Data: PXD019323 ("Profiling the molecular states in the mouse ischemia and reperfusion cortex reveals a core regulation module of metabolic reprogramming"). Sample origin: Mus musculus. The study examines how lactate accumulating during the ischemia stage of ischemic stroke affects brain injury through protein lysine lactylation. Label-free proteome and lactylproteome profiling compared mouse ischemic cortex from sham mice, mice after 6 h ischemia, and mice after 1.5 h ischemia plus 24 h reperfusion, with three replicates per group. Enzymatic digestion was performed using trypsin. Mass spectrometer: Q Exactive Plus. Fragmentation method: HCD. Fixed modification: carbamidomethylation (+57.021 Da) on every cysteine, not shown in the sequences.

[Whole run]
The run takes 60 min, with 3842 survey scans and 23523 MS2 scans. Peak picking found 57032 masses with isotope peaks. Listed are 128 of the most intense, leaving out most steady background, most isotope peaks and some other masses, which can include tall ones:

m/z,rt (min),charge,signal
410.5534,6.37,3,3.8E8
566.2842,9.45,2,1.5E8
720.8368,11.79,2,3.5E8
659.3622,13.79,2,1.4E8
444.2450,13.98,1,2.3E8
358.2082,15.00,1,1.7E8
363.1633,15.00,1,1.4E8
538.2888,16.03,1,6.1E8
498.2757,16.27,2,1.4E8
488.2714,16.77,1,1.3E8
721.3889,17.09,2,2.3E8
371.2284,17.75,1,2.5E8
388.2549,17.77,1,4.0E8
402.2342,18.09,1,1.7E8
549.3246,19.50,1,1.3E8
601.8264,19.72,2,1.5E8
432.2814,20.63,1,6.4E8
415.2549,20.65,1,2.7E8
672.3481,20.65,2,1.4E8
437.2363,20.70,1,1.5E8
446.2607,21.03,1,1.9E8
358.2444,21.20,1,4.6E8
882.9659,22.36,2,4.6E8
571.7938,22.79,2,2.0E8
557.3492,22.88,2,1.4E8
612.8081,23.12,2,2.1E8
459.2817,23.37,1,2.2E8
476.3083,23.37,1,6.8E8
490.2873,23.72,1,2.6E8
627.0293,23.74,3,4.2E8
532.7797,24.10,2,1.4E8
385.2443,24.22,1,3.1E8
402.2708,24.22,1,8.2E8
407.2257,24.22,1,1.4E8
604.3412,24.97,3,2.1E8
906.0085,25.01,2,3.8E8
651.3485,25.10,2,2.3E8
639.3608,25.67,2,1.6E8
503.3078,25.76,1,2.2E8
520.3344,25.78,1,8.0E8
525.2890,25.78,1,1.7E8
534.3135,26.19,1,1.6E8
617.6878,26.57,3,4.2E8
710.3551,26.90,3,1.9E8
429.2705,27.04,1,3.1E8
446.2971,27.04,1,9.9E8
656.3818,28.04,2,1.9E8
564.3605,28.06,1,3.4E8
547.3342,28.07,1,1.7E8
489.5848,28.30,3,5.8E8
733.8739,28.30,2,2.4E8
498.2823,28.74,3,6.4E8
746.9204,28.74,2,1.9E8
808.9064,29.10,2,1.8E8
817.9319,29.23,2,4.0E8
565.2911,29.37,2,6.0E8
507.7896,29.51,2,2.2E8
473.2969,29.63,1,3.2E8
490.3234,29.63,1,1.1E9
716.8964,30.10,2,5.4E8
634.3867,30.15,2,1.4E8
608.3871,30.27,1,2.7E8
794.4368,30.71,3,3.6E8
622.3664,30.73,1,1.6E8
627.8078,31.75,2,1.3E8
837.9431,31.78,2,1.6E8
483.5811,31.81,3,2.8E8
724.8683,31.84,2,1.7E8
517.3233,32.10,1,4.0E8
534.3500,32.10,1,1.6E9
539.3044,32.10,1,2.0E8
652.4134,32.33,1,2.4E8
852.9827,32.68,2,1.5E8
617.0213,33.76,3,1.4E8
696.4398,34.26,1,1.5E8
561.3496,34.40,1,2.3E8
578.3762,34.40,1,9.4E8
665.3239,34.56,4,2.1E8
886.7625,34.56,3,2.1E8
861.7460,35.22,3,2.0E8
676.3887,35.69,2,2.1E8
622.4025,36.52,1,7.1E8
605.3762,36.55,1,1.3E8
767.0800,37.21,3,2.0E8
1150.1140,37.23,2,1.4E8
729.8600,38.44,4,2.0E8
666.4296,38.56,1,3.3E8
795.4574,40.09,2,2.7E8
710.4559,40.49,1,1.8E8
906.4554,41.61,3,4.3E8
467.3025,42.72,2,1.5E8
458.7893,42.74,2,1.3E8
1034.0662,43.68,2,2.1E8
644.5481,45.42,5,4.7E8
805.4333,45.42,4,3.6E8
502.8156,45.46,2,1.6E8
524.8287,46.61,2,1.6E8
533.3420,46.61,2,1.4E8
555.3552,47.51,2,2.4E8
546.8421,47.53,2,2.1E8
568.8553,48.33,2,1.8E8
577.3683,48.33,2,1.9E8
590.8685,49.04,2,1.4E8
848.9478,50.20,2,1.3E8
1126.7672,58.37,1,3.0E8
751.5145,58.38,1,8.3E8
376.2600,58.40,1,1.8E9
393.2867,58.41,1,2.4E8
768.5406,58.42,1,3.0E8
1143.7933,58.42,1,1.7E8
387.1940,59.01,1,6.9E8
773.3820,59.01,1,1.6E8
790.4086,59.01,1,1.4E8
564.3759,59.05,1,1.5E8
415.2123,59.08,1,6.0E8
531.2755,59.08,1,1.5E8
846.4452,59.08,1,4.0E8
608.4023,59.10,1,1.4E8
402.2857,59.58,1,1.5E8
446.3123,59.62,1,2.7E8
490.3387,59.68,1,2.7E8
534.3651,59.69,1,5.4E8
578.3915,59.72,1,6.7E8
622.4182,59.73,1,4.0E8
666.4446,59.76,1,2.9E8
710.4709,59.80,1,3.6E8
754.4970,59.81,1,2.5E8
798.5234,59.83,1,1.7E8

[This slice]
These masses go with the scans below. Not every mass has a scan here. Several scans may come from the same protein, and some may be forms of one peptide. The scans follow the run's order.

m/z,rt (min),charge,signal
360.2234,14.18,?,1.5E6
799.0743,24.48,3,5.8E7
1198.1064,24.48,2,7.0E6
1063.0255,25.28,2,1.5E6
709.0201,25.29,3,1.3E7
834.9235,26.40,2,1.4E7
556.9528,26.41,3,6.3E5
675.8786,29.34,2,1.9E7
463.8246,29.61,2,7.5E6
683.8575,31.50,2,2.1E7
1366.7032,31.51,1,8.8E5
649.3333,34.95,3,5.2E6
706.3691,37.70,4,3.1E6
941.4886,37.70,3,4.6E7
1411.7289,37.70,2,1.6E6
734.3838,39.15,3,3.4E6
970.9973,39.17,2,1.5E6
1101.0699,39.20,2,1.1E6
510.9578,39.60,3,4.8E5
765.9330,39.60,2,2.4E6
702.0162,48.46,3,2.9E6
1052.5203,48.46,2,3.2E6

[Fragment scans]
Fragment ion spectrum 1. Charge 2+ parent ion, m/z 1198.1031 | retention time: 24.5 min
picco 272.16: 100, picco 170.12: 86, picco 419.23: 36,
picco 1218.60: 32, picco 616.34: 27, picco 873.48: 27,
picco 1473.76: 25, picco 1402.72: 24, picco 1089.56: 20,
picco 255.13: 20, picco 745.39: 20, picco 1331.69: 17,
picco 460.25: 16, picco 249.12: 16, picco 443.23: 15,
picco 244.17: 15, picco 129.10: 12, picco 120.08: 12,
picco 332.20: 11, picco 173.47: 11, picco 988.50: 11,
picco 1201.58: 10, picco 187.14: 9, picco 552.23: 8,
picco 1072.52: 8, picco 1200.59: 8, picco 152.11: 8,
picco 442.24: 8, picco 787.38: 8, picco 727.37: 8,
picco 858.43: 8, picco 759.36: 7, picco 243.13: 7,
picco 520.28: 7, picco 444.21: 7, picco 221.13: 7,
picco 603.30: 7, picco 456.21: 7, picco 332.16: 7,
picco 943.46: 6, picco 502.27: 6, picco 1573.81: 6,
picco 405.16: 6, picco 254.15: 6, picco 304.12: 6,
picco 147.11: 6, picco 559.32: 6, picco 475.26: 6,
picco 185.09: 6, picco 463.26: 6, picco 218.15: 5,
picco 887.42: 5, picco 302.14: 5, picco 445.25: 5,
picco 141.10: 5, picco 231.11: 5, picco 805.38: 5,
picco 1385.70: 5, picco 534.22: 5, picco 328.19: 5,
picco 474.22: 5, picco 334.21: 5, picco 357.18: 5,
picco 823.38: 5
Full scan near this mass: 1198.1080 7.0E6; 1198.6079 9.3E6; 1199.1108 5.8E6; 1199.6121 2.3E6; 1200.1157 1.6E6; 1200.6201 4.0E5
Putative peptide: GK(+86.04)FTTSDVAAIETDKEGVQNAK
P(correct): 90%
Source protein: Hexokinase-1 (Hk1, P17710)
Ion assignments:
* 147.11 = y1
* 218.15 = y2
* 332.20 = y3
* 460.25 = y4
* 559.32 = y5
* 616.34 = y6
* 745.39 = y7
* 873.48 = y8
* 988.50 = y9
* 1089.56 = y10
* 1218.60 = y11
* 1331.69 = y12
* 1402.72 = y13
* 1473.76 = y14
* 272.16 = b2
* 419.23 = b3
* 520.28 = b4
* 823.38 = b7
* 129.10 = y1-H2O
* 443.23 = y4-NH3
* 727.37 = y7-H2O
* 1072.52 = y10-NH3
* 1200.59 = y11-H2O
* 1201.58 = y11-NH3
* 1385.70 = y13-NH3
* 254.15 = b2-H2O
* 255.13 = b2-NH3
* 502.27 = b4-H2O
* 805.38 = b7-H2O
* 244.17 = a2
* 221.13 = int FT-CO
* 231.11 = int FT-H2O
* 243.13 = int IE
* 249.12 = int FT
* 302.14 = int SDV
* 304.12 = int TSD
* 357.18 = int DVAA
* 405.16 = int TTSD
* 445.25 = int K(+86.04)FT-H2O
* 463.26 = int K(+86.04)FT
* 474.22 = int ETDK
* 120.08 = imm F

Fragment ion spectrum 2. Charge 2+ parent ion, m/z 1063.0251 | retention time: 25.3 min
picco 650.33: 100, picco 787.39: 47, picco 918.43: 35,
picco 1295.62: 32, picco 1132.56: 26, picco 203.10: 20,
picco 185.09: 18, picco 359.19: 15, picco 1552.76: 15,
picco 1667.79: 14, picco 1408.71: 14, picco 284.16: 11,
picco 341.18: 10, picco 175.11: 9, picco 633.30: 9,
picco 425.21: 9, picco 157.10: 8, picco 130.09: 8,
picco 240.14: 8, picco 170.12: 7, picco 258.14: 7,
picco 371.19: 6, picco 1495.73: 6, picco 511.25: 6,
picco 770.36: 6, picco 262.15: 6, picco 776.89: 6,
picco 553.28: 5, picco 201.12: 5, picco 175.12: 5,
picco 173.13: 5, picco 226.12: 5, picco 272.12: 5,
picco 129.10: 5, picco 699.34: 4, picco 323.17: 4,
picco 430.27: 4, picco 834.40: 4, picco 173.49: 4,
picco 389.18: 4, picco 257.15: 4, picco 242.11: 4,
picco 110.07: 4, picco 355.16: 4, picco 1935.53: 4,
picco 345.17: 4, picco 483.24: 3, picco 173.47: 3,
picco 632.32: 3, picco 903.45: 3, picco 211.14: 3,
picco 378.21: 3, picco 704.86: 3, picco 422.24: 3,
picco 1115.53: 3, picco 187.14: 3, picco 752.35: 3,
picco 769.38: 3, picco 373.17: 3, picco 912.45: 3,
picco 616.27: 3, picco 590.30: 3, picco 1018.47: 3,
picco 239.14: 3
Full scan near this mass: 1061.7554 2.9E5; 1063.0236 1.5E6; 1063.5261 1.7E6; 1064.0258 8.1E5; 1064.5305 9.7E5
Putative peptide: TTVGVDGSLYK(+86.04)MHPQYSR
P(correct): 90%
Source protein: Hexokinase-1 (Hk1, P17710)
Ion assignments:
* 175.12 = y1
* 262.15 = y2
* 425.21 = y3
* 553.28 = y4
* 650.33 = y5
* 787.39 = y6
* 918.43 = y7
* 1132.56 = y8
* 1295.62 = y9
* 1408.71 = y10
* 704.86 = y10++
* 1495.73 = y11
* 1552.76 = y12
* 776.89 = y12++
* 1667.79 = y13
* 834.40 = y13++
* 912.45 = y15++
* 203.10 = b2
* 359.19 = b4
* 632.32 = y5-H2O
* 633.30 = y5-NH3
* 769.38 = y6-H2O
* 770.36 = y6-NH3
* 1115.53 = y8-NH3
* 185.09 = b2-H2O
* 284.16 = b3-H2O
* 341.18 = b4-H2O
* 699.34 = b8-H2O
* 175.11 = a2
* 129.10 = int VG-CO
* 157.10 = int VG
* 173.13 = int TV-CO
* 201.12 = int TV
* 226.12 = int PQ
* 240.14 = int TVG-H2O
* 258.14 = int TVG
* 272.12 = int GVD
* 371.19 = int VGVD
* 373.17 = int DGSL
* 378.21 = int YK(+86.04)
* 389.18 = int PQY
* 110.07 = imm H

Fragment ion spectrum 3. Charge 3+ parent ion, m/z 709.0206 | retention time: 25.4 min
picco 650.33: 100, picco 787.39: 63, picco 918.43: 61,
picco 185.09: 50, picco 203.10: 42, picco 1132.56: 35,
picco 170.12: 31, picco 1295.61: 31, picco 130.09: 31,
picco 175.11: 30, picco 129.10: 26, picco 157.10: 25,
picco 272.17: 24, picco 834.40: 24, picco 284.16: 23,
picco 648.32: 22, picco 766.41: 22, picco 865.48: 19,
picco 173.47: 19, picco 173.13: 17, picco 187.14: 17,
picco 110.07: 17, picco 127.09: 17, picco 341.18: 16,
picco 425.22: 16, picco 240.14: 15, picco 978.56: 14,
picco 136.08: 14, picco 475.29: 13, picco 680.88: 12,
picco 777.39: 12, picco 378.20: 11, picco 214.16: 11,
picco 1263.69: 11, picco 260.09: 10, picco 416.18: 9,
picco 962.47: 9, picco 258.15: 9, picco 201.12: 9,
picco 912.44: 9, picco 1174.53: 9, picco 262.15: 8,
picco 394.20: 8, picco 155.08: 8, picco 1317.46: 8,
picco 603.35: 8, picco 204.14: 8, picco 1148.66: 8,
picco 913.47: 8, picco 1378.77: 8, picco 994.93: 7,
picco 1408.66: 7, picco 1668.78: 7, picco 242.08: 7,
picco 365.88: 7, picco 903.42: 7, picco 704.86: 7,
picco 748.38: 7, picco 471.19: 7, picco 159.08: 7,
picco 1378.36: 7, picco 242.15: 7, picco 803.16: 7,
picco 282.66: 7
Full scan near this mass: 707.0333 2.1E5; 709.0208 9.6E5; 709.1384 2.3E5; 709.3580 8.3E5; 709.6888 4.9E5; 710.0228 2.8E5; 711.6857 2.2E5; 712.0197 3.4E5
The same neutral mass as scan 2, in a different charge state and at about the same time. Recurring here: scan 2's y5, y6, y7, y8, y9, y10++, y13++ and y15++.
Putative peptide: TTVGVDGSLYK(+86.04)MHPQYSR
P(correct): 90%
Source protein: Hexokinase-1 (Hk1, P17710)
Ion assignments:
* 262.15 = y2
* 425.22 = y3
* 650.33 = y5
* 787.39 = y6
* 394.20 = y6++
* 918.43 = y7
* 1132.56 = y8
* 1295.61 = y9
* 648.32 = y9++
* 704.86 = y10++
* 748.38 = y11++
* 834.40 = y13++
* 912.44 = y15++
* 203.10 = b2
* 185.09 = b2-H2O
* 284.16 = b3-H2O
* 341.18 = b4-H2O
* 175.11 = a2
* 129.10 = int VG-CO
* 157.10 = int VG
* 173.13 = int TV-CO
* 201.12 = int TV
* 240.14 = int TVG-H2O
* 242.08 = int DGS-H2O
* 258.15 = int TVG
* 260.09 = int DGS
* 110.07 = imm H
* 136.08 = imm Y

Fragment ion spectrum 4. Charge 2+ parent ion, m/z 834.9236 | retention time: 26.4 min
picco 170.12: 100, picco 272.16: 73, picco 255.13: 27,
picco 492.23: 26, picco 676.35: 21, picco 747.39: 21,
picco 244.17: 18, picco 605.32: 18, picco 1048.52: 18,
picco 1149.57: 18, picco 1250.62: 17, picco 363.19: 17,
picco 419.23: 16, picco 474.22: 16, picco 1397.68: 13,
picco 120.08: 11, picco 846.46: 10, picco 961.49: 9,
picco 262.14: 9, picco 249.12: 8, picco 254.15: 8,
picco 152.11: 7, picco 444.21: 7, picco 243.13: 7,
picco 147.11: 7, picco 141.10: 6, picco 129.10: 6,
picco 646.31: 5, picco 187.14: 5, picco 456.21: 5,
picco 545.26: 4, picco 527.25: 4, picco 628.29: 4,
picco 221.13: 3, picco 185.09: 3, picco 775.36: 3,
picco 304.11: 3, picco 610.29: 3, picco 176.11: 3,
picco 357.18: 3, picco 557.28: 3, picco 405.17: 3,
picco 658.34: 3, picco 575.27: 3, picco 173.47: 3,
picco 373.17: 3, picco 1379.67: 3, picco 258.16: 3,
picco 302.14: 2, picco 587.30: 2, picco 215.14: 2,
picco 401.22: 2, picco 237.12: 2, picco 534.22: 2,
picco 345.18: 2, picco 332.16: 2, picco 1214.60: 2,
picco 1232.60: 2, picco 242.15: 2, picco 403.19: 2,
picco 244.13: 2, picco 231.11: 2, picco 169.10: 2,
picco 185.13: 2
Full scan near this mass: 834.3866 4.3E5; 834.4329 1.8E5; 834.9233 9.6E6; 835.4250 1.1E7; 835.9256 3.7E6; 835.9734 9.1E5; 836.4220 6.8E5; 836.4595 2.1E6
Compared with scan 1, the neutral mass is about 726.36 Da lighter. Recurring here: that scan's b2, b3 and y1. Shifted by that mass: that scan's y9 to 262.14 (y2 here), y10 to 363.19 (y3 here), y12 to 605.32 (y5 here), y13 to 676.35 (y6 here), y14 to 747.39 (y7 here).
Putative peptide: GK(+86.04)FTTSDVAAIETDK
P(correct): 90%
Source protein: Hexokinase-1 (Hk1, P17710)
Ion assignments:
* 147.11 = y1
* 262.14 = y2
* 363.19 = y3
* 492.23 = y4
* 605.32 = y5
* 676.35 = y6
* 747.39 = y7
* 846.46 = y8
* 961.49 = y9
* 1048.52 = y10
* 1149.57 = y11
* 1250.62 = y12
* 1397.68 = y13
* 272.16 = b2
* 419.23 = b3
* 129.10 = y1-H2O
* 244.13 = y2-H2O
* 345.18 = y3-H2O
* 474.22 = y4-H2O
* 587.30 = y5-H2O
* 658.34 = y6-H2O
* 1232.60 = y12-H2O
* 1379.67 = y13-H2O
* 254.15 = b2-H2O
* 255.13 = b2-NH3
* 401.22 = b3-H2O
* 244.17 = a2
* 185.13 = int AI
* 215.14 = int IE-CO
* 221.13 = int FT-CO
* 231.11 = int FT-H2O
* 242.15 = int VAA
* 243.13 = int IE
* 249.12 = int FT
* 302.14 = int SDV
* 304.11 = int TSD
* 357.18 = int DVAA
* 373.17 = int SDVA
* 403.19 = int TSDV
* 405.17 = int TTSD
* 120.08 = imm F

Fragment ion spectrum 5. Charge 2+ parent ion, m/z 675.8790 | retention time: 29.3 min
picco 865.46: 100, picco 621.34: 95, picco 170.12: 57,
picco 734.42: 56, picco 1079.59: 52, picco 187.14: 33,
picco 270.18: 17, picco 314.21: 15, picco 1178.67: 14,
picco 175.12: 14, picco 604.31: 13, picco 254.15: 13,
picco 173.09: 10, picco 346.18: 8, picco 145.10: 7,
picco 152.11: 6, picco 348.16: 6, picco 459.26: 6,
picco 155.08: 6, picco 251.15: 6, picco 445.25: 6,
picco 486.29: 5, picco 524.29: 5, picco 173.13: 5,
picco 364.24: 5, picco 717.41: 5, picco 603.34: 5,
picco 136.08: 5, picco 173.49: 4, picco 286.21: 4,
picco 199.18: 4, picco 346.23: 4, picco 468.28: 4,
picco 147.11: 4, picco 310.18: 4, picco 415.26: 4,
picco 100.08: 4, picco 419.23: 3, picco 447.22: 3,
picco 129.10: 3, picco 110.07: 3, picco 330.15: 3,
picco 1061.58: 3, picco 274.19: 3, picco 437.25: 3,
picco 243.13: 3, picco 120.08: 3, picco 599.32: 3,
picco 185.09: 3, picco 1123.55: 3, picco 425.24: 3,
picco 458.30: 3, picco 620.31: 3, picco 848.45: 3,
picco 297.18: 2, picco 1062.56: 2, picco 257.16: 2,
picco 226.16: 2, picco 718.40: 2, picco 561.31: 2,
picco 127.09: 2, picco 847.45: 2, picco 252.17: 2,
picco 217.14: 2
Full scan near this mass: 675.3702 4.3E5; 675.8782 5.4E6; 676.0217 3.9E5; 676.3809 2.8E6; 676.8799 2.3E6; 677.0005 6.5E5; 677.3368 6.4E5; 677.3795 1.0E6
Putative peptide: ATVK(+86.04)MLPSYVR
P(correct): 90%
Source protein: Hexokinase-1 (Hk1, P17710)
Ion assignments:
* 175.12 = y1
* 274.19 = y2
* 437.25 = y3
* 524.29 = y4
* 621.34 = y5
* 734.42 = y6
* 865.46 = y7
* 1079.59 = y8
* 1178.67 = y9
* 173.09 = b2
* 486.29 = b4
* 257.16 = y2-NH3
* 604.31 = y5-NH3
* 847.45 = y7-H2O
* 1061.58 = y8-H2O
* 1062.56 = y8-NH3
* 155.08 = b2-H2O
* 254.15 = b3-H2O
* 468.28 = b4-H2O
* 599.32 = b5-H2O
* 145.10 = a2
* 458.30 = a4
* 185.09 = int PS
* 286.21 = int VK(+86.04)-CO
* 314.21 = int VK(+86.04)
* 330.15 = int PSY-H2O
* 346.18 = int K(+86.04)M
* 348.16 = int PSY
* 415.26 = int TVK(+86.04)
* 445.25 = int VK(+86.04)M
* 447.22 = int PSYV
* 136.08 = imm Y

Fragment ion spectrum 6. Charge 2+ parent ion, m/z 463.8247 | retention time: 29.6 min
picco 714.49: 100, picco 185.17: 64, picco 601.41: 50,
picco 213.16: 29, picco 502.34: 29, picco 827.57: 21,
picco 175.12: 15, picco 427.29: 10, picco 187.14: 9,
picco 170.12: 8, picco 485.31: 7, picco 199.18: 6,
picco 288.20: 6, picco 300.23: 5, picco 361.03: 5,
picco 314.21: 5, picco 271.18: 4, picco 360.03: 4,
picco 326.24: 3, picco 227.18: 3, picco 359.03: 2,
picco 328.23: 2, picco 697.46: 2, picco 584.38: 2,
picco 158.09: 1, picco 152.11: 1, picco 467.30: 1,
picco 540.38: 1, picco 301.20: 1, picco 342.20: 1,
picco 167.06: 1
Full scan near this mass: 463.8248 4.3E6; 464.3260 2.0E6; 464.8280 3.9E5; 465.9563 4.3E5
Putative peptide: VLLVK(+86.04)IR
P(correct): 90%
Source protein: Hexokinase-1 (Hk1, P17710) (or a close relative)
Ion assignments:
* 175.12 = y1
* 288.20 = y2
* 502.34 = y3
* 601.41 = y4
* 714.49 = y5
* 827.57 = y6
* 213.16 = b2
* 326.24 = b3
* 158.09 = y1-NH3
* 271.18 = y2-NH3
* 485.31 = y3-NH3
* 584.38 = y4-NH3
* 697.46 = y5-NH3
* 185.17 = a2
* 199.18 = int LL-CO
* 227.18 = int LL
* 300.23 = int K(+86.04)I-CO
* 314.21 = int VK(+86.04)
* 328.23 = int K(+86.04)I
* 427.29 = int LVK(+86.04)
* 540.38 = int LLVK(+86.04)

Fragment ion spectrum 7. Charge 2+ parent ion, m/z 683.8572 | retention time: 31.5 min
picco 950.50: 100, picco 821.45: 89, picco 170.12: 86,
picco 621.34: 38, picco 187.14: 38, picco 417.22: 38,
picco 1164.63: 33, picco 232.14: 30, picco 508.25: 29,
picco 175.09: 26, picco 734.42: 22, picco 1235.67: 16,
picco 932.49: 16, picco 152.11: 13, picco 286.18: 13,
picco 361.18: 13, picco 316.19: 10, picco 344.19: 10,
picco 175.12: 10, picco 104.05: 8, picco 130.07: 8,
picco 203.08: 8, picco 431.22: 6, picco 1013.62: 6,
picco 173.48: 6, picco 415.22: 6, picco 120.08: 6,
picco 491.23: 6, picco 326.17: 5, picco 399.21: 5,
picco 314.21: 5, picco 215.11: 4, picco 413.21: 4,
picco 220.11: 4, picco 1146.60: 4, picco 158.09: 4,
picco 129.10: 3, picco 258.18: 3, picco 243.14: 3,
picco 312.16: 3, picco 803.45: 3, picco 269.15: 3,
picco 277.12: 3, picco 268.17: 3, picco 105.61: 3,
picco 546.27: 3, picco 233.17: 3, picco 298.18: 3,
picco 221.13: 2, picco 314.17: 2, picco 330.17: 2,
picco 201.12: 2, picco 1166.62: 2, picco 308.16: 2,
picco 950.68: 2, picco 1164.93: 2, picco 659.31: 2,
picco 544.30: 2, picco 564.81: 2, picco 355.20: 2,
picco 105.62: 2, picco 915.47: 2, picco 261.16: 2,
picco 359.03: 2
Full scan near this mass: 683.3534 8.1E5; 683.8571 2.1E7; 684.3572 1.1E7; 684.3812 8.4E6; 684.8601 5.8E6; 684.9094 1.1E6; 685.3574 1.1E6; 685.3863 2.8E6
Putative peptide: MAK(+86.04)ESLLFEGR
P(correct): 90%
Source protein: Hexokinase-1 (Hk1, P17710)
Ion assignments:
* 175.12 = y1
* 232.14 = y2
* 361.18 = y3
* 508.25 = y4
* 621.34 = y5
* 734.42 = y6
* 821.45 = y7
* 950.50 = y8
* 1164.63 = y9
* 1235.67 = y10
* 203.08 = b2
* 417.22 = b3
* 546.27 = b4
* 158.09 = y1-NH3
* 215.11 = y2-NH3
* 491.23 = y4-NH3
* 803.45 = y7-H2O
* 932.49 = y8-H2O
* 399.21 = b3-H2O
* 175.09 = a2
* 201.12 = int SL
* 233.17 = int LF-CO
* 258.18 = int AK(+86.04)-CO
* 261.16 = int LF
* 277.12 = int FE
* 286.18 = int AK(+86.04)
* 312.16 = int ESL-H2O
* 314.21 = int SLL
* 330.17 = int ESL
* 415.22 = int AK(+86.04)E
* 544.30 = int K(+86.04)ESL
* 104.05 = imm M
* 120.08 = imm F

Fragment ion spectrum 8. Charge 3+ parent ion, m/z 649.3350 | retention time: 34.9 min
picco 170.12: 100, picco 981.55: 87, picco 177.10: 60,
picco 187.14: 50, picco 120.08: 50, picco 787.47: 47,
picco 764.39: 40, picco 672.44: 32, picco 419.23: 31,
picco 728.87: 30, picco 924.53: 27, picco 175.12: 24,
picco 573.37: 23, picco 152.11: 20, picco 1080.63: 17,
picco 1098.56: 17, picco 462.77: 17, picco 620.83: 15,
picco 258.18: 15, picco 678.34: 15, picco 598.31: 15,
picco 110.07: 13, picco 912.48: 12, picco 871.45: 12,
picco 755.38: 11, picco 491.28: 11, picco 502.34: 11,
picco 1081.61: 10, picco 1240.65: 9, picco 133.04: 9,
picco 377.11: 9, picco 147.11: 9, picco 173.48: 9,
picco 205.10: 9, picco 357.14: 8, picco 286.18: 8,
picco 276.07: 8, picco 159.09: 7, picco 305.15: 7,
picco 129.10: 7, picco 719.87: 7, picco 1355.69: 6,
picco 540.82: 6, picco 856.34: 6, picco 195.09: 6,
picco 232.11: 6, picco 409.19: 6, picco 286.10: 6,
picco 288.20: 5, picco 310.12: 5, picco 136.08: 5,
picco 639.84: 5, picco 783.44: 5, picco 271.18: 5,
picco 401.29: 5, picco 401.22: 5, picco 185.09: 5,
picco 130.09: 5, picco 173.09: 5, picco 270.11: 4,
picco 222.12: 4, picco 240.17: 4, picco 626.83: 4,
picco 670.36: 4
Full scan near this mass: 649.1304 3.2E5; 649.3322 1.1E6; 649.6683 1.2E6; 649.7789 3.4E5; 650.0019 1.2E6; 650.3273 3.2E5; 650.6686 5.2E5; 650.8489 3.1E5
Putative peptide: GFK(+86.04)ATDCVGHDVATLLR
P(correct): 90%
Source protein: Hexokinase-1 (Hk1, P17710)
Ion assignments:
* 175.12 = y1
* 288.20 = y2
* 401.29 = y3
* 502.34 = y4
* 573.37 = y5
* 672.44 = y6
* 787.47 = y7
* 924.53 = y8
* 462.77 = y8++
* 981.55 = y9
* 491.28 = y9++
* 1080.63 = y10
* 540.82 = y10++
* 1240.65 = y11
* 620.83 = y11++
* 1355.69 = y12
* 678.34 = y12++
* 728.87 = y13++
* 764.39 = y14++
* 871.45 = y15++
* 205.10 = b2
* 419.23 = b3
* 271.18 = y2-NH3
* 719.87 = y13-H2O++
* 755.38 = y14-H2O++
* 401.22 = b3-H2O
* 177.10 = a2
* 173.09 = int AT
* 195.09 = int GH
* 258.18 = int K(+86.04)A-CO
* 276.07 = int DC
* 286.18 = int K(+86.04)A
* 310.12 = int GHD
* 377.11 = int TDC
* 409.19 = int VGHD
* 110.07 = imm H
* 120.08 = imm F
* 133.04 = imm C(cam)

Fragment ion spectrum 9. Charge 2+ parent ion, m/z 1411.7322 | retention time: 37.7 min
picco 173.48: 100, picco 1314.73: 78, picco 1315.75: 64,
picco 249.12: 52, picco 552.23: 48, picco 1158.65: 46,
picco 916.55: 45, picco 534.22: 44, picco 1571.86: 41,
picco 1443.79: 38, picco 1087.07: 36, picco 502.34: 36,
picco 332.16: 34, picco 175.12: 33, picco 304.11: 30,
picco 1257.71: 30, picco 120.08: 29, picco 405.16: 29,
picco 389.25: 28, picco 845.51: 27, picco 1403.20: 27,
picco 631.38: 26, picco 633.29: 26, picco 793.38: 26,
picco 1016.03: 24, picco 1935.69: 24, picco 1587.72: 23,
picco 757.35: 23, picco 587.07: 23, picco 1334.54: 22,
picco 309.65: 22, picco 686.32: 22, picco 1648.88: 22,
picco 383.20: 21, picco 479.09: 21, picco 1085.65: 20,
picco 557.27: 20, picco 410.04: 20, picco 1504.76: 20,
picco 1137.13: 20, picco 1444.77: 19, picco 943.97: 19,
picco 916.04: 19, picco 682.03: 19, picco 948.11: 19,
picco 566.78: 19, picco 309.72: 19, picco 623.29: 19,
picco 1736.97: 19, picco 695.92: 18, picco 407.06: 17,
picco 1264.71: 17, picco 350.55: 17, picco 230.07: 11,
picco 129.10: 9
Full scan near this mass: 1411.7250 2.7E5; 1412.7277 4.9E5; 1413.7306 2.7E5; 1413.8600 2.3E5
Putative peptide: FTTSDVAAIETDKEGVQNAK(+86.04)EILTR
P(correct): 90%
Source protein: Hexokinase-1 (Hk1, P17710)
Ion assignments:
* 175.12 = y1
* 389.25 = y3
* 502.34 = y4
* 631.38 = y5
* 845.51 = y6
* 916.55 = y7
* 1158.65 = y9
* 1257.71 = y10
* 1314.73 = y11
* 1443.79 = y12
* 1571.86 = y13
* 249.12 = b2
* 552.23 = b5
* 793.38 = b8
* 332.16 = b3-H2O
* 534.22 = b5-H2O
* 633.29 = b6-H2O
* 1403.20 = prec-NH3++
* 304.11 = int TSD
* 405.16 = int TTSD
* 120.08 = imm F

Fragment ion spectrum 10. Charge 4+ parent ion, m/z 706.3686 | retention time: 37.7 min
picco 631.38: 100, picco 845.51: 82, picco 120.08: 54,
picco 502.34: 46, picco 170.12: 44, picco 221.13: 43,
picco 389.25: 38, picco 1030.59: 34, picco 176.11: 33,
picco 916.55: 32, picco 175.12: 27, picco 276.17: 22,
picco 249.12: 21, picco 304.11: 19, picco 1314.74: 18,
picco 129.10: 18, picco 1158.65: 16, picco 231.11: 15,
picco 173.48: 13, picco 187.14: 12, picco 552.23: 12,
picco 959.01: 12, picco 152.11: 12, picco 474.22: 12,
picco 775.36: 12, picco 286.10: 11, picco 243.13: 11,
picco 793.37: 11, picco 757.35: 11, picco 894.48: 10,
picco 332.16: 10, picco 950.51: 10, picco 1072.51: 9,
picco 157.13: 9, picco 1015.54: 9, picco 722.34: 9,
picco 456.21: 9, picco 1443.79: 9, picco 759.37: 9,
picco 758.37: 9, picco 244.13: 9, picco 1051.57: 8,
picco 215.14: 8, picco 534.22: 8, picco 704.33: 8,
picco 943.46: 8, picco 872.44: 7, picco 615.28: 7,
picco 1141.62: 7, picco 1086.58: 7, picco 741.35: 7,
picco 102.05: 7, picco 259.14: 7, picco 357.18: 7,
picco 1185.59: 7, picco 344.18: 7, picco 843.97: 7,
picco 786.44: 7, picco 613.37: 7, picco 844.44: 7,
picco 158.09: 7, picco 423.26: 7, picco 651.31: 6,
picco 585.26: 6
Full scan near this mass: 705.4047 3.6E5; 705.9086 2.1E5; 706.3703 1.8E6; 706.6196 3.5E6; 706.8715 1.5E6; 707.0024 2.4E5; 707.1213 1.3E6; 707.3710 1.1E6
Same neutral mass as scan 9, at another charge and at about the same time. The peaks in common include that scan's y3, y4, y5, y6, y7, y9, y11 and y12.
Putative peptide: FTTSDVAAIETDKEGVQNAK(+86.04)EILTR
P(correct): 90%
Source protein: Hexokinase-1 (Hk1, P17710)
Ion assignments:
* 175.12 = y1
* 276.17 = y2
* 389.25 = y3
* 502.34 = y4
* 631.38 = y5
* 845.51 = y6
* 423.26 = y6++
* 916.55 = y7
* 1030.59 = y8
* 1158.65 = y9
* 1314.74 = y11
* 1443.79 = y12
* 786.44 = y13++
* 843.97 = y14++
* 894.48 = y15++
* 959.01 = y16++
* 1015.54 = y17++
* 1086.58 = y19++
* 249.12 = b2
* 552.23 = b5
* 651.31 = b6
* 722.34 = b7
* 793.37 = b8
* 158.09 = y1-NH3
* 259.14 = y2-NH3
* 613.37 = y5-H2O
* 1141.62 = y9-NH3
* 231.11 = b2-H2O
* 332.16 = b3-H2O
* 534.22 = b5-H2O
* 704.33 = b7-H2O
* 775.36 = b8-H2O
* 221.13 = a2
* 187.14 = int LT-CO
* 215.14 = int LT
* 243.13 = int IE
* 244.13 = int DK
* 286.10 = int TSD-H2O
* 304.11 = int TSD
* 344.18 = int K(+86.04)E
* 357.18 = int DVAA
* 474.22 = int ETDK
* 102.05 = imm E
* 120.08 = imm F

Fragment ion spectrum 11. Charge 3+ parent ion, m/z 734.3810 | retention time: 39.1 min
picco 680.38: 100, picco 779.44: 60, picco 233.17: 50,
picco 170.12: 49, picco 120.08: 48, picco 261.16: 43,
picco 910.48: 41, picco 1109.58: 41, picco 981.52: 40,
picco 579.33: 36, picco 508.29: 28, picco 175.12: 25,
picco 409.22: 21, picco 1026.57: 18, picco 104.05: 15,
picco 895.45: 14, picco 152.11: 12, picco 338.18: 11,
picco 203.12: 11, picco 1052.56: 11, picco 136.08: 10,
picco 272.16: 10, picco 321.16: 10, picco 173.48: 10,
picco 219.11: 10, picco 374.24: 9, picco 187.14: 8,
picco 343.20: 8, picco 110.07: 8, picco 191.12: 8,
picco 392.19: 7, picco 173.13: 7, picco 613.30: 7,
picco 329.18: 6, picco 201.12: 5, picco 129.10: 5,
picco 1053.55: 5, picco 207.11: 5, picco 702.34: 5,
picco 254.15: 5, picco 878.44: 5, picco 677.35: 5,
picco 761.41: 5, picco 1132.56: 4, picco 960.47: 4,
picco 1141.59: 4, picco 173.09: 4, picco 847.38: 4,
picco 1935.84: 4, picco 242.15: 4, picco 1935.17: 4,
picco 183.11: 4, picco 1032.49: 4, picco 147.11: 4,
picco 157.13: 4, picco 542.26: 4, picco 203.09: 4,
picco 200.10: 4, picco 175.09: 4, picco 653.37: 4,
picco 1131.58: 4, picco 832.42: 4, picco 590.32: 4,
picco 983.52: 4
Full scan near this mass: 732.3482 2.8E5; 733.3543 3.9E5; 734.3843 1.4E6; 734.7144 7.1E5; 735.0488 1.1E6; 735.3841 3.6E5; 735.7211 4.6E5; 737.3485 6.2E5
Putative peptide: FLLSESGSGK(+86.04)GAAMVTAVAYR
P(correct): 90%
Source protein: Hexokinase-1 (Hk1, P17710)
Ion assignments:
* 175.12 = y1
* 338.18 = y2
* 409.22 = y3
* 508.29 = y4
* 579.33 = y5
* 680.38 = y6
* 779.44 = y7
* 910.48 = y8
* 981.52 = y9
* 1052.56 = y10
* 1109.58 = y11
* 261.16 = b2
* 374.24 = b3
* 590.32 = b5
* 677.35 = b6
* 321.16 = y2-NH3
* 392.19 = y3-NH3
* 1131.58 = b11-H2O
* 1132.56 = b11-NH3
* 233.17 = a2
* 173.09 = int TA
* 173.13 = int LS-CO
* 175.09 = int AM-CO
* 183.11 = int LS-H2O
* 200.10 = int GAA
* 201.12 = int LS
* 203.09 = int AM
* 242.15 = int AVA
* 272.16 = int GK(+86.04)
* 329.18 = int GK(+86.04)G
* 343.20 = int K(+86.04)GA
* 104.05 = imm M
* 120.08 = imm F
* 136.08 = imm Y

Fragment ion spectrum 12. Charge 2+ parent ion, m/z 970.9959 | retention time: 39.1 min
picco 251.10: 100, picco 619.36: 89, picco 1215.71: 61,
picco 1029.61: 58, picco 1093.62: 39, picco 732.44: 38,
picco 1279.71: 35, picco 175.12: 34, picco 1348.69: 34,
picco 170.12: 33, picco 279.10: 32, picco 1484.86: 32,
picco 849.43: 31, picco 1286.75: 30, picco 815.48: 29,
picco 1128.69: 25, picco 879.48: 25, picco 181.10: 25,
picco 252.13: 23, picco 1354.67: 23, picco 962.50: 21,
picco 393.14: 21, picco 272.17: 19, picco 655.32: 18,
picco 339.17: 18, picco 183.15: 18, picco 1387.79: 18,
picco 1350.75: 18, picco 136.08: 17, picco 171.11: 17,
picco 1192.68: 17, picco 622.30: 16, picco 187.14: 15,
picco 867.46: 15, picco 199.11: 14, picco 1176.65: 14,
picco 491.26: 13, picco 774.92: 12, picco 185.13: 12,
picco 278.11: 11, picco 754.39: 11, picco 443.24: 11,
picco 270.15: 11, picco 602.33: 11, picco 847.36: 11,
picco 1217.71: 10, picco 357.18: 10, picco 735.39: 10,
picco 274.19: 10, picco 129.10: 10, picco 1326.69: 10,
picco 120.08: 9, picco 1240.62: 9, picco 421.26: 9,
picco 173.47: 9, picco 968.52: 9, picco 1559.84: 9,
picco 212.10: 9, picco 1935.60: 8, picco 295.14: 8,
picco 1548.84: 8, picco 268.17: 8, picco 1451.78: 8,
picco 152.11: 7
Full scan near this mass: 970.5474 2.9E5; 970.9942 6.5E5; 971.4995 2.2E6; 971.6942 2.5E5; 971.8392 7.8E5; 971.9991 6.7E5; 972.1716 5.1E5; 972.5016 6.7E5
Putative peptide: DYNPTASVK(+86.04)M(+15.99)LPTFVR
P(correct): 90%
Source protein: Hexokinase-1 (Hk1, P17710)
Ion assignments:
* 175.12 = y1
* 274.19 = y2
* 421.26 = y3
* 619.36 = y5
* 732.44 = y6
* 879.48 = y7
* 1093.62 = y8
* 1192.68 = y9
* 1279.71 = y10
* 1350.75 = y11
* 1451.78 = y12
* 1548.84 = y13
* 774.92 = y13++
* 279.10 = b2
* 393.14 = b3
* 602.33 = y5-NH3
* 815.48 = y7-CH4SO
* 1029.61 = y8-CH4SO
* 1215.71 = y10-CH4SO
* 1286.75 = y11-CH4SO
* 1387.79 = y12-CH4SO
* 1484.86 = y13-CH4SO
* 251.10 = a2
* 252.13 = int PTA-H2O
* 270.15 = int PTA
* 357.18 = int PTAS
* 120.08 = imm F
* 136.08 = imm Y

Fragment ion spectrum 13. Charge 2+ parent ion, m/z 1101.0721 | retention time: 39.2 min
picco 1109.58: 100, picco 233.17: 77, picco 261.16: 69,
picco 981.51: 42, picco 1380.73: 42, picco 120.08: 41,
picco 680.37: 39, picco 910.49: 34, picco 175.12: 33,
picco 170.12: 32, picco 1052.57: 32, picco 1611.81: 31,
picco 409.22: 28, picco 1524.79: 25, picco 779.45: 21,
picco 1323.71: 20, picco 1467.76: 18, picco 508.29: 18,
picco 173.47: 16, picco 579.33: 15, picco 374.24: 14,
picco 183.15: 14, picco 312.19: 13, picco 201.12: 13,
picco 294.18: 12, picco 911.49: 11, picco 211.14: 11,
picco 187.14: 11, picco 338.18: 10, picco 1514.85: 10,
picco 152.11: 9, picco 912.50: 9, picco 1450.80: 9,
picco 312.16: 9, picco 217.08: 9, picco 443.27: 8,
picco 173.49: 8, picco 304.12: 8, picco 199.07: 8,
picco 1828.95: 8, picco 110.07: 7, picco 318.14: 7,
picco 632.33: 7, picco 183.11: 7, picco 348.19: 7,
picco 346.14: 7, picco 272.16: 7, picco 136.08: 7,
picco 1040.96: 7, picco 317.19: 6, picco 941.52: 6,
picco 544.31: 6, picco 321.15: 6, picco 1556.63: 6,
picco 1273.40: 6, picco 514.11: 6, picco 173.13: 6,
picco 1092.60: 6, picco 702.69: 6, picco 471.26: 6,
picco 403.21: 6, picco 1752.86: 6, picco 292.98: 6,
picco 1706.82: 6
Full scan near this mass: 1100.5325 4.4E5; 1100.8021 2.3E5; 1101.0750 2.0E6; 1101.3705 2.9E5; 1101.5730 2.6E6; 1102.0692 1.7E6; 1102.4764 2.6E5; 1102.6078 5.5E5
Same neutral mass as scan 11, in a different charge state and at about the same time. Shared peaks include scan 11's y2, y3, y4, y5, y6, y7, y9 and y11.
Putative peptide: FLLSESGSGK(+86.04)GAAMVTAVAYR
P(correct): 90%
Source protein: Hexokinase-1 (Hk1, P17710)
Ion assignments:
* 175.12 = y1
* 338.18 = y2
* 409.22 = y3
* 508.29 = y4
* 579.33 = y5
* 680.37 = y6
* 779.45 = y7
* 981.51 = y9
* 1109.58 = y11
* 1323.71 = y12
* 1380.73 = y13
* 1467.76 = y14
* 1524.79 = y15
* 1611.81 = y16
* 261.16 = b2
* 374.24 = b3
* 443.27 = b4-H2O
* 233.17 = a2
* 173.13 = int LS-CO
* 183.11 = int LS-H2O
* 199.07 = int SE-H2O
* 201.12 = int LS
* 217.08 = int SE
* 272.16 = int GK(+86.04)
* 120.08 = imm F
* 136.08 = imm Y

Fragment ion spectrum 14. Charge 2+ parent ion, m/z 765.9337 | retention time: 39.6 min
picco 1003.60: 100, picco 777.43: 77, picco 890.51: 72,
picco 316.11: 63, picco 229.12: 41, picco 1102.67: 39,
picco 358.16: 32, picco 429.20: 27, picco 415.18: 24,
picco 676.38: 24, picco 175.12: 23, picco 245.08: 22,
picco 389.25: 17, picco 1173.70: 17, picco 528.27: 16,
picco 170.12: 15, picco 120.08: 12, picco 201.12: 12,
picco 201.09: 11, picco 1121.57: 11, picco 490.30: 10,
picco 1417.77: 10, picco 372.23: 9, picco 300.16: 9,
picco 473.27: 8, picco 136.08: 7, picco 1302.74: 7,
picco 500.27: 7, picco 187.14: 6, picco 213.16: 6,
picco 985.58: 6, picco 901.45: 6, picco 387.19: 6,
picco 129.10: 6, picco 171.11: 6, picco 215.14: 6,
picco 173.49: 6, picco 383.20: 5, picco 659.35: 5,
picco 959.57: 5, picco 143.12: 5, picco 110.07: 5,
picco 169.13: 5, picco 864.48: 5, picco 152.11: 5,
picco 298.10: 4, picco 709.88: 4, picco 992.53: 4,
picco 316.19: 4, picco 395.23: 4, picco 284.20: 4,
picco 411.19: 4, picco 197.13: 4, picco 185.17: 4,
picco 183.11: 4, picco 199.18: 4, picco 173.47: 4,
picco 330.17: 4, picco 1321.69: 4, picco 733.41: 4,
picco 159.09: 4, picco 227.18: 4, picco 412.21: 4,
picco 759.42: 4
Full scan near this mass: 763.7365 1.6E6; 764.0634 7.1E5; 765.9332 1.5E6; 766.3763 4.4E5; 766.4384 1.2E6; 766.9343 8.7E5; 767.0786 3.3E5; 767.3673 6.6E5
Putative peptide: IDEAVLITWTK(+86.04)R
P(correct): 90%
Source protein: Hexokinase-1 (Hk1, P17710)
Ion assignments:
* 175.12 = y1
* 389.25 = y2
* 490.30 = y3
* 676.38 = y4
* 777.43 = y5
* 890.51 = y6
* 1003.60 = y7
* 1102.67 = y8
* 1173.70 = y9
* 1302.74 = y10
* 1417.77 = y11
* 229.12 = b2
* 358.16 = b3
* 429.20 = b4
* 528.27 = b5
* 372.23 = y2-NH3
* 473.27 = y3-NH3
* 659.35 = y4-NH3
* 759.42 = y5-H2O
* 985.58 = y7-H2O
* 411.19 = b4-H2O
* 201.12 = a2
* 330.17 = a3
* 500.27 = a5
* 143.12 = int AV-CO
* 171.11 = int AV
* 185.17 = int VL-CO
* 187.14 = int IT-CO
* 197.13 = int IT-H2O
* 199.18 = int LI-CO
* 201.09 = int EA
* 213.16 = int VL
* 215.14 = int IT
* 227.18 = int LI
* 245.08 = int DE
* 284.20 = int AVL
* 298.10 = int DEA-H2O
* 300.16 = int EAV
* 316.11 = int DEA
* 316.19 = int TK(+86.04)
* 415.18 = int DEAV
* 159.09 = imm W

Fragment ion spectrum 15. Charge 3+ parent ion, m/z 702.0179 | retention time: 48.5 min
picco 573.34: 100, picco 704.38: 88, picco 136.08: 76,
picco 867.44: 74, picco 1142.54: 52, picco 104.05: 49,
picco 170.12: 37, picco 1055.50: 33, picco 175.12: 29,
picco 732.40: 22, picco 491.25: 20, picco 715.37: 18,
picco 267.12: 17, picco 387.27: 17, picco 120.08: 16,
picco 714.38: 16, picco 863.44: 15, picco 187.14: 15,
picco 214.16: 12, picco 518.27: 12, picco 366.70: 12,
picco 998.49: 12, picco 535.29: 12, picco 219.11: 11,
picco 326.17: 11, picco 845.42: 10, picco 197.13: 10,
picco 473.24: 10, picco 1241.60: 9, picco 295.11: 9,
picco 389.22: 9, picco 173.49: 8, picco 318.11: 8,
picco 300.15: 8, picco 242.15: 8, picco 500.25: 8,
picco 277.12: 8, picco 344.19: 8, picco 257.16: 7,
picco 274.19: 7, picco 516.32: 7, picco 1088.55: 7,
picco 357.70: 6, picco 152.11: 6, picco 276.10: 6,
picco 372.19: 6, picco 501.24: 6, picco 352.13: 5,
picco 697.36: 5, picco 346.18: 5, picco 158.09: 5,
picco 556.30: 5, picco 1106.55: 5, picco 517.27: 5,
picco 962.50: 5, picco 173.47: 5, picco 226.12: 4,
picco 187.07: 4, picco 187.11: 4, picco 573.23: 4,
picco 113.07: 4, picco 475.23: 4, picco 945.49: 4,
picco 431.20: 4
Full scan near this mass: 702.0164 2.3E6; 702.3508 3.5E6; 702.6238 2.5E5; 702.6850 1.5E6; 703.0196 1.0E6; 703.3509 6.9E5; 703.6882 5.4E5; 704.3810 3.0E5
Putative peptide: QLFEK(+86.04)MVSGMYMGELVR
P(correct): 90%
Source protein: Hexokinase-1 (Hk1, P17710)
Ion assignments:
* 175.12 = y1
* 274.19 = y2
* 387.27 = y3
* 516.32 = y4
* 573.34 = y5
* 704.38 = y6
* 867.44 = y7
* 998.49 = y8
* 1055.50 = y9
* 1142.54 = y10
* 1241.60 = y11
* 242.15 = b2
* 389.22 = b3
* 518.27 = b4
* 732.40 = b5
* 366.70 = b5++
* 863.44 = b6
* 962.50 = b7
* 1106.55 = b9
* 158.09 = y1-NH3
* 257.16 = y2-NH3
* 372.19 = b3-NH3
* 500.25 = b4-H2O
* 501.24 = b4-NH3
* 714.38 = b5-H2O
* 715.37 = b5-NH3
* 357.70 = b5-H2O++
* 845.42 = b6-H2O
* 945.49 = b7-NH3
* 473.24 = b7-NH3++
* 1088.55 = b9-H2O
* 214.16 = a2
* 187.07 = int GE
* 187.11 = int VS
* 267.12 = int MY-CO
* 276.10 = int SGM
* 277.12 = int FE
* 295.11 = int MY
* 300.15 = int GEL
* 318.11 = int MGE
* 326.17 = int EK(+86.04)-H2O
* 344.19 = int EK(+86.04)
* 346.18 = int K(+86.04)M
* 352.13 = int GMY
* 431.20 = int MGEL
* 491.25 = int FEK(+86.04)
* 104.05 = imm M
* 120.08 = imm F
* 136.08 = imm Y

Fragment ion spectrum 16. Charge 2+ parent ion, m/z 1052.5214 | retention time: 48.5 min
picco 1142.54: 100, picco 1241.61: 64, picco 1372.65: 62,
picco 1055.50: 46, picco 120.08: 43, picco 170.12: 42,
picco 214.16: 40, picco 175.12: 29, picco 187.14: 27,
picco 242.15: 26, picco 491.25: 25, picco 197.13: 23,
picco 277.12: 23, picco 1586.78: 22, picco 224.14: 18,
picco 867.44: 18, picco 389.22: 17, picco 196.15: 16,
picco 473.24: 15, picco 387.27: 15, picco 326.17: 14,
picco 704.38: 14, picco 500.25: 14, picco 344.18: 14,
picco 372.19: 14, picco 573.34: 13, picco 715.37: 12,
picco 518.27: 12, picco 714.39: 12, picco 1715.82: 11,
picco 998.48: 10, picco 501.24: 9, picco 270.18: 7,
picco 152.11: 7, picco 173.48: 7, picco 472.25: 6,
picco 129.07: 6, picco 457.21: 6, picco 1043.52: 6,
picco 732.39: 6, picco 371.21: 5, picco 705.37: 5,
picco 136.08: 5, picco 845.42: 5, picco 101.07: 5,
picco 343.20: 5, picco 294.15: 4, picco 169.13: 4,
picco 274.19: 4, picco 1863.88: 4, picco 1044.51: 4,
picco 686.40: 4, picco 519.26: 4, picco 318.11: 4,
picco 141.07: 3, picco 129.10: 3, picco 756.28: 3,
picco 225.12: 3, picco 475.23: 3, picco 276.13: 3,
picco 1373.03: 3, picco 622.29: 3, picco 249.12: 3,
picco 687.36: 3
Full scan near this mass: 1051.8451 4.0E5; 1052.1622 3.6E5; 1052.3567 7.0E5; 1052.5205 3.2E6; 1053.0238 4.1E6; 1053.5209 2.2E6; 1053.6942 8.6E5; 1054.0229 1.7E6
Same neutral mass as scan 15, in a different charge state and at about the same time. Recurring here: that scan's y3, y5, y6, y7, y8, y9, y10 and y11.
Putative peptide: QLFEK(+86.04)MVSGMYMGELVR
P(correct): 90%
Source protein: Hexokinase-1 (Hk1, P17710)
Ion assignments:
* 175.12 = y1
* 274.19 = y2
* 387.27 = y3
* 573.34 = y5
* 704.38 = y6
* 867.44 = y7
* 998.48 = y8
* 1055.50 = y9
* 1142.54 = y10
* 1241.61 = y11
* 1372.65 = y12
* 1586.78 = y13
* 1715.82 = y14
* 242.15 = b2
* 389.22 = b3
* 518.27 = b4
* 732.39 = b5
* 224.14 = b2-H2O
* 225.12 = b2-NH3
* 371.21 = b3-H2O
* 372.19 = b3-NH3
* 500.25 = b4-H2O
* 501.24 = b4-NH3
* 714.39 = b5-H2O
* 715.37 = b5-NH3
* 845.42 = b6-H2O
* 101.07 = a1
* 214.16 = a2
* 1043.52 = prec-H2O++
* 249.12 = int FE-CO
* 277.12 = int FE
* 318.11 = int MGE
* 326.17 = int EK(+86.04)-H2O
* 344.18 = int EK(+86.04)
* 473.24 = int FEK(+86.04)-H2O
* 491.25 = int FEK(+86.04)
* 622.29 = int FEK(+86.04)M
* 120.08 = imm F
* 136.08 = imm Y

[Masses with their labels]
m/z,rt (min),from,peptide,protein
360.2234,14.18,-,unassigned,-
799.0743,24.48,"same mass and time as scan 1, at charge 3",GK(+86.04)FTTSDVAAIETDKEGVQNAK,Hk1
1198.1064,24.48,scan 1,GK(+86.04)FTTSDVAAIETDKEGVQNAK,Hk1
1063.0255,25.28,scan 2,TTVGVDGSLYK(+86.04)MHPQYSR,Hk1
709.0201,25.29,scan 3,TTVGVDGSLYK(+86.04)MHPQYSR,Hk1
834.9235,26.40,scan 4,GK(+86.04)FTTSDVAAIETDK,Hk1
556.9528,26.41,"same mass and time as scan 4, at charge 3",GK(+86.04)FTTSDVAAIETDK,Hk1
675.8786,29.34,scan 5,ATVK(+86.04)MLPSYVR,Hk1
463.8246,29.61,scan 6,VLLVK(+86.04)IR,Hk1 (or a close relative)
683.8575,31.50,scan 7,MAK(+86.04)ESLLFEGR,Hk1
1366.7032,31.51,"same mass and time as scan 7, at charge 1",MAK(+86.04)ESLLFEGR,Hk1
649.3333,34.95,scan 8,GFK(+86.04)ATDCVGHDVATLLR,Hk1
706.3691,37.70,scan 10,FTTSDVAAIETDKEGVQNAK(+86.04)EILTR,Hk1
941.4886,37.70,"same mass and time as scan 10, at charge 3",FTTSDVAAIETDKEGVQNAK(+86.04)EILTR,Hk1
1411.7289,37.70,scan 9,FTTSDVAAIETDKEGVQNAK(+86.04)EILTR,Hk1
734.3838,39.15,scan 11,FLLSESGSGK(+86.04)GAAMVTAVAYR,Hk1
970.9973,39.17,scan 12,DYNPTASVK(+86.04)M(+15.99)LPTFVR,Hk1
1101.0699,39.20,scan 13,FLLSESGSGK(+86.04)GAAMVTAVAYR,Hk1
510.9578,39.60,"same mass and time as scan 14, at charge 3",IDEAVLITWTK(+86.04)R,Hk1
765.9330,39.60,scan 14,IDEAVLITWTK(+86.04)R,Hk1
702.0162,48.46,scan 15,QLFEK(+86.04)MVSGMYMGELVR,Hk1
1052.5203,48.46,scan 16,QLFEK(+86.04)MVSGMYMGELVR,Hk1

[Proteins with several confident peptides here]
- Scans 1, 2, 3, 4, 5, 6, 7, 8, 9, 10, 11, 12, 13, 14, 15 and 16: 12 peptides of Hexokinase-1 (Hk1, P17710). These scans cover residues 110-125, 219-230, 347-363, 369-379, 388-414, 464-481, 498-518, 563-573, 596-602 and 678-694 of its 974 residues. 1 of the peptides could also come from a close relative.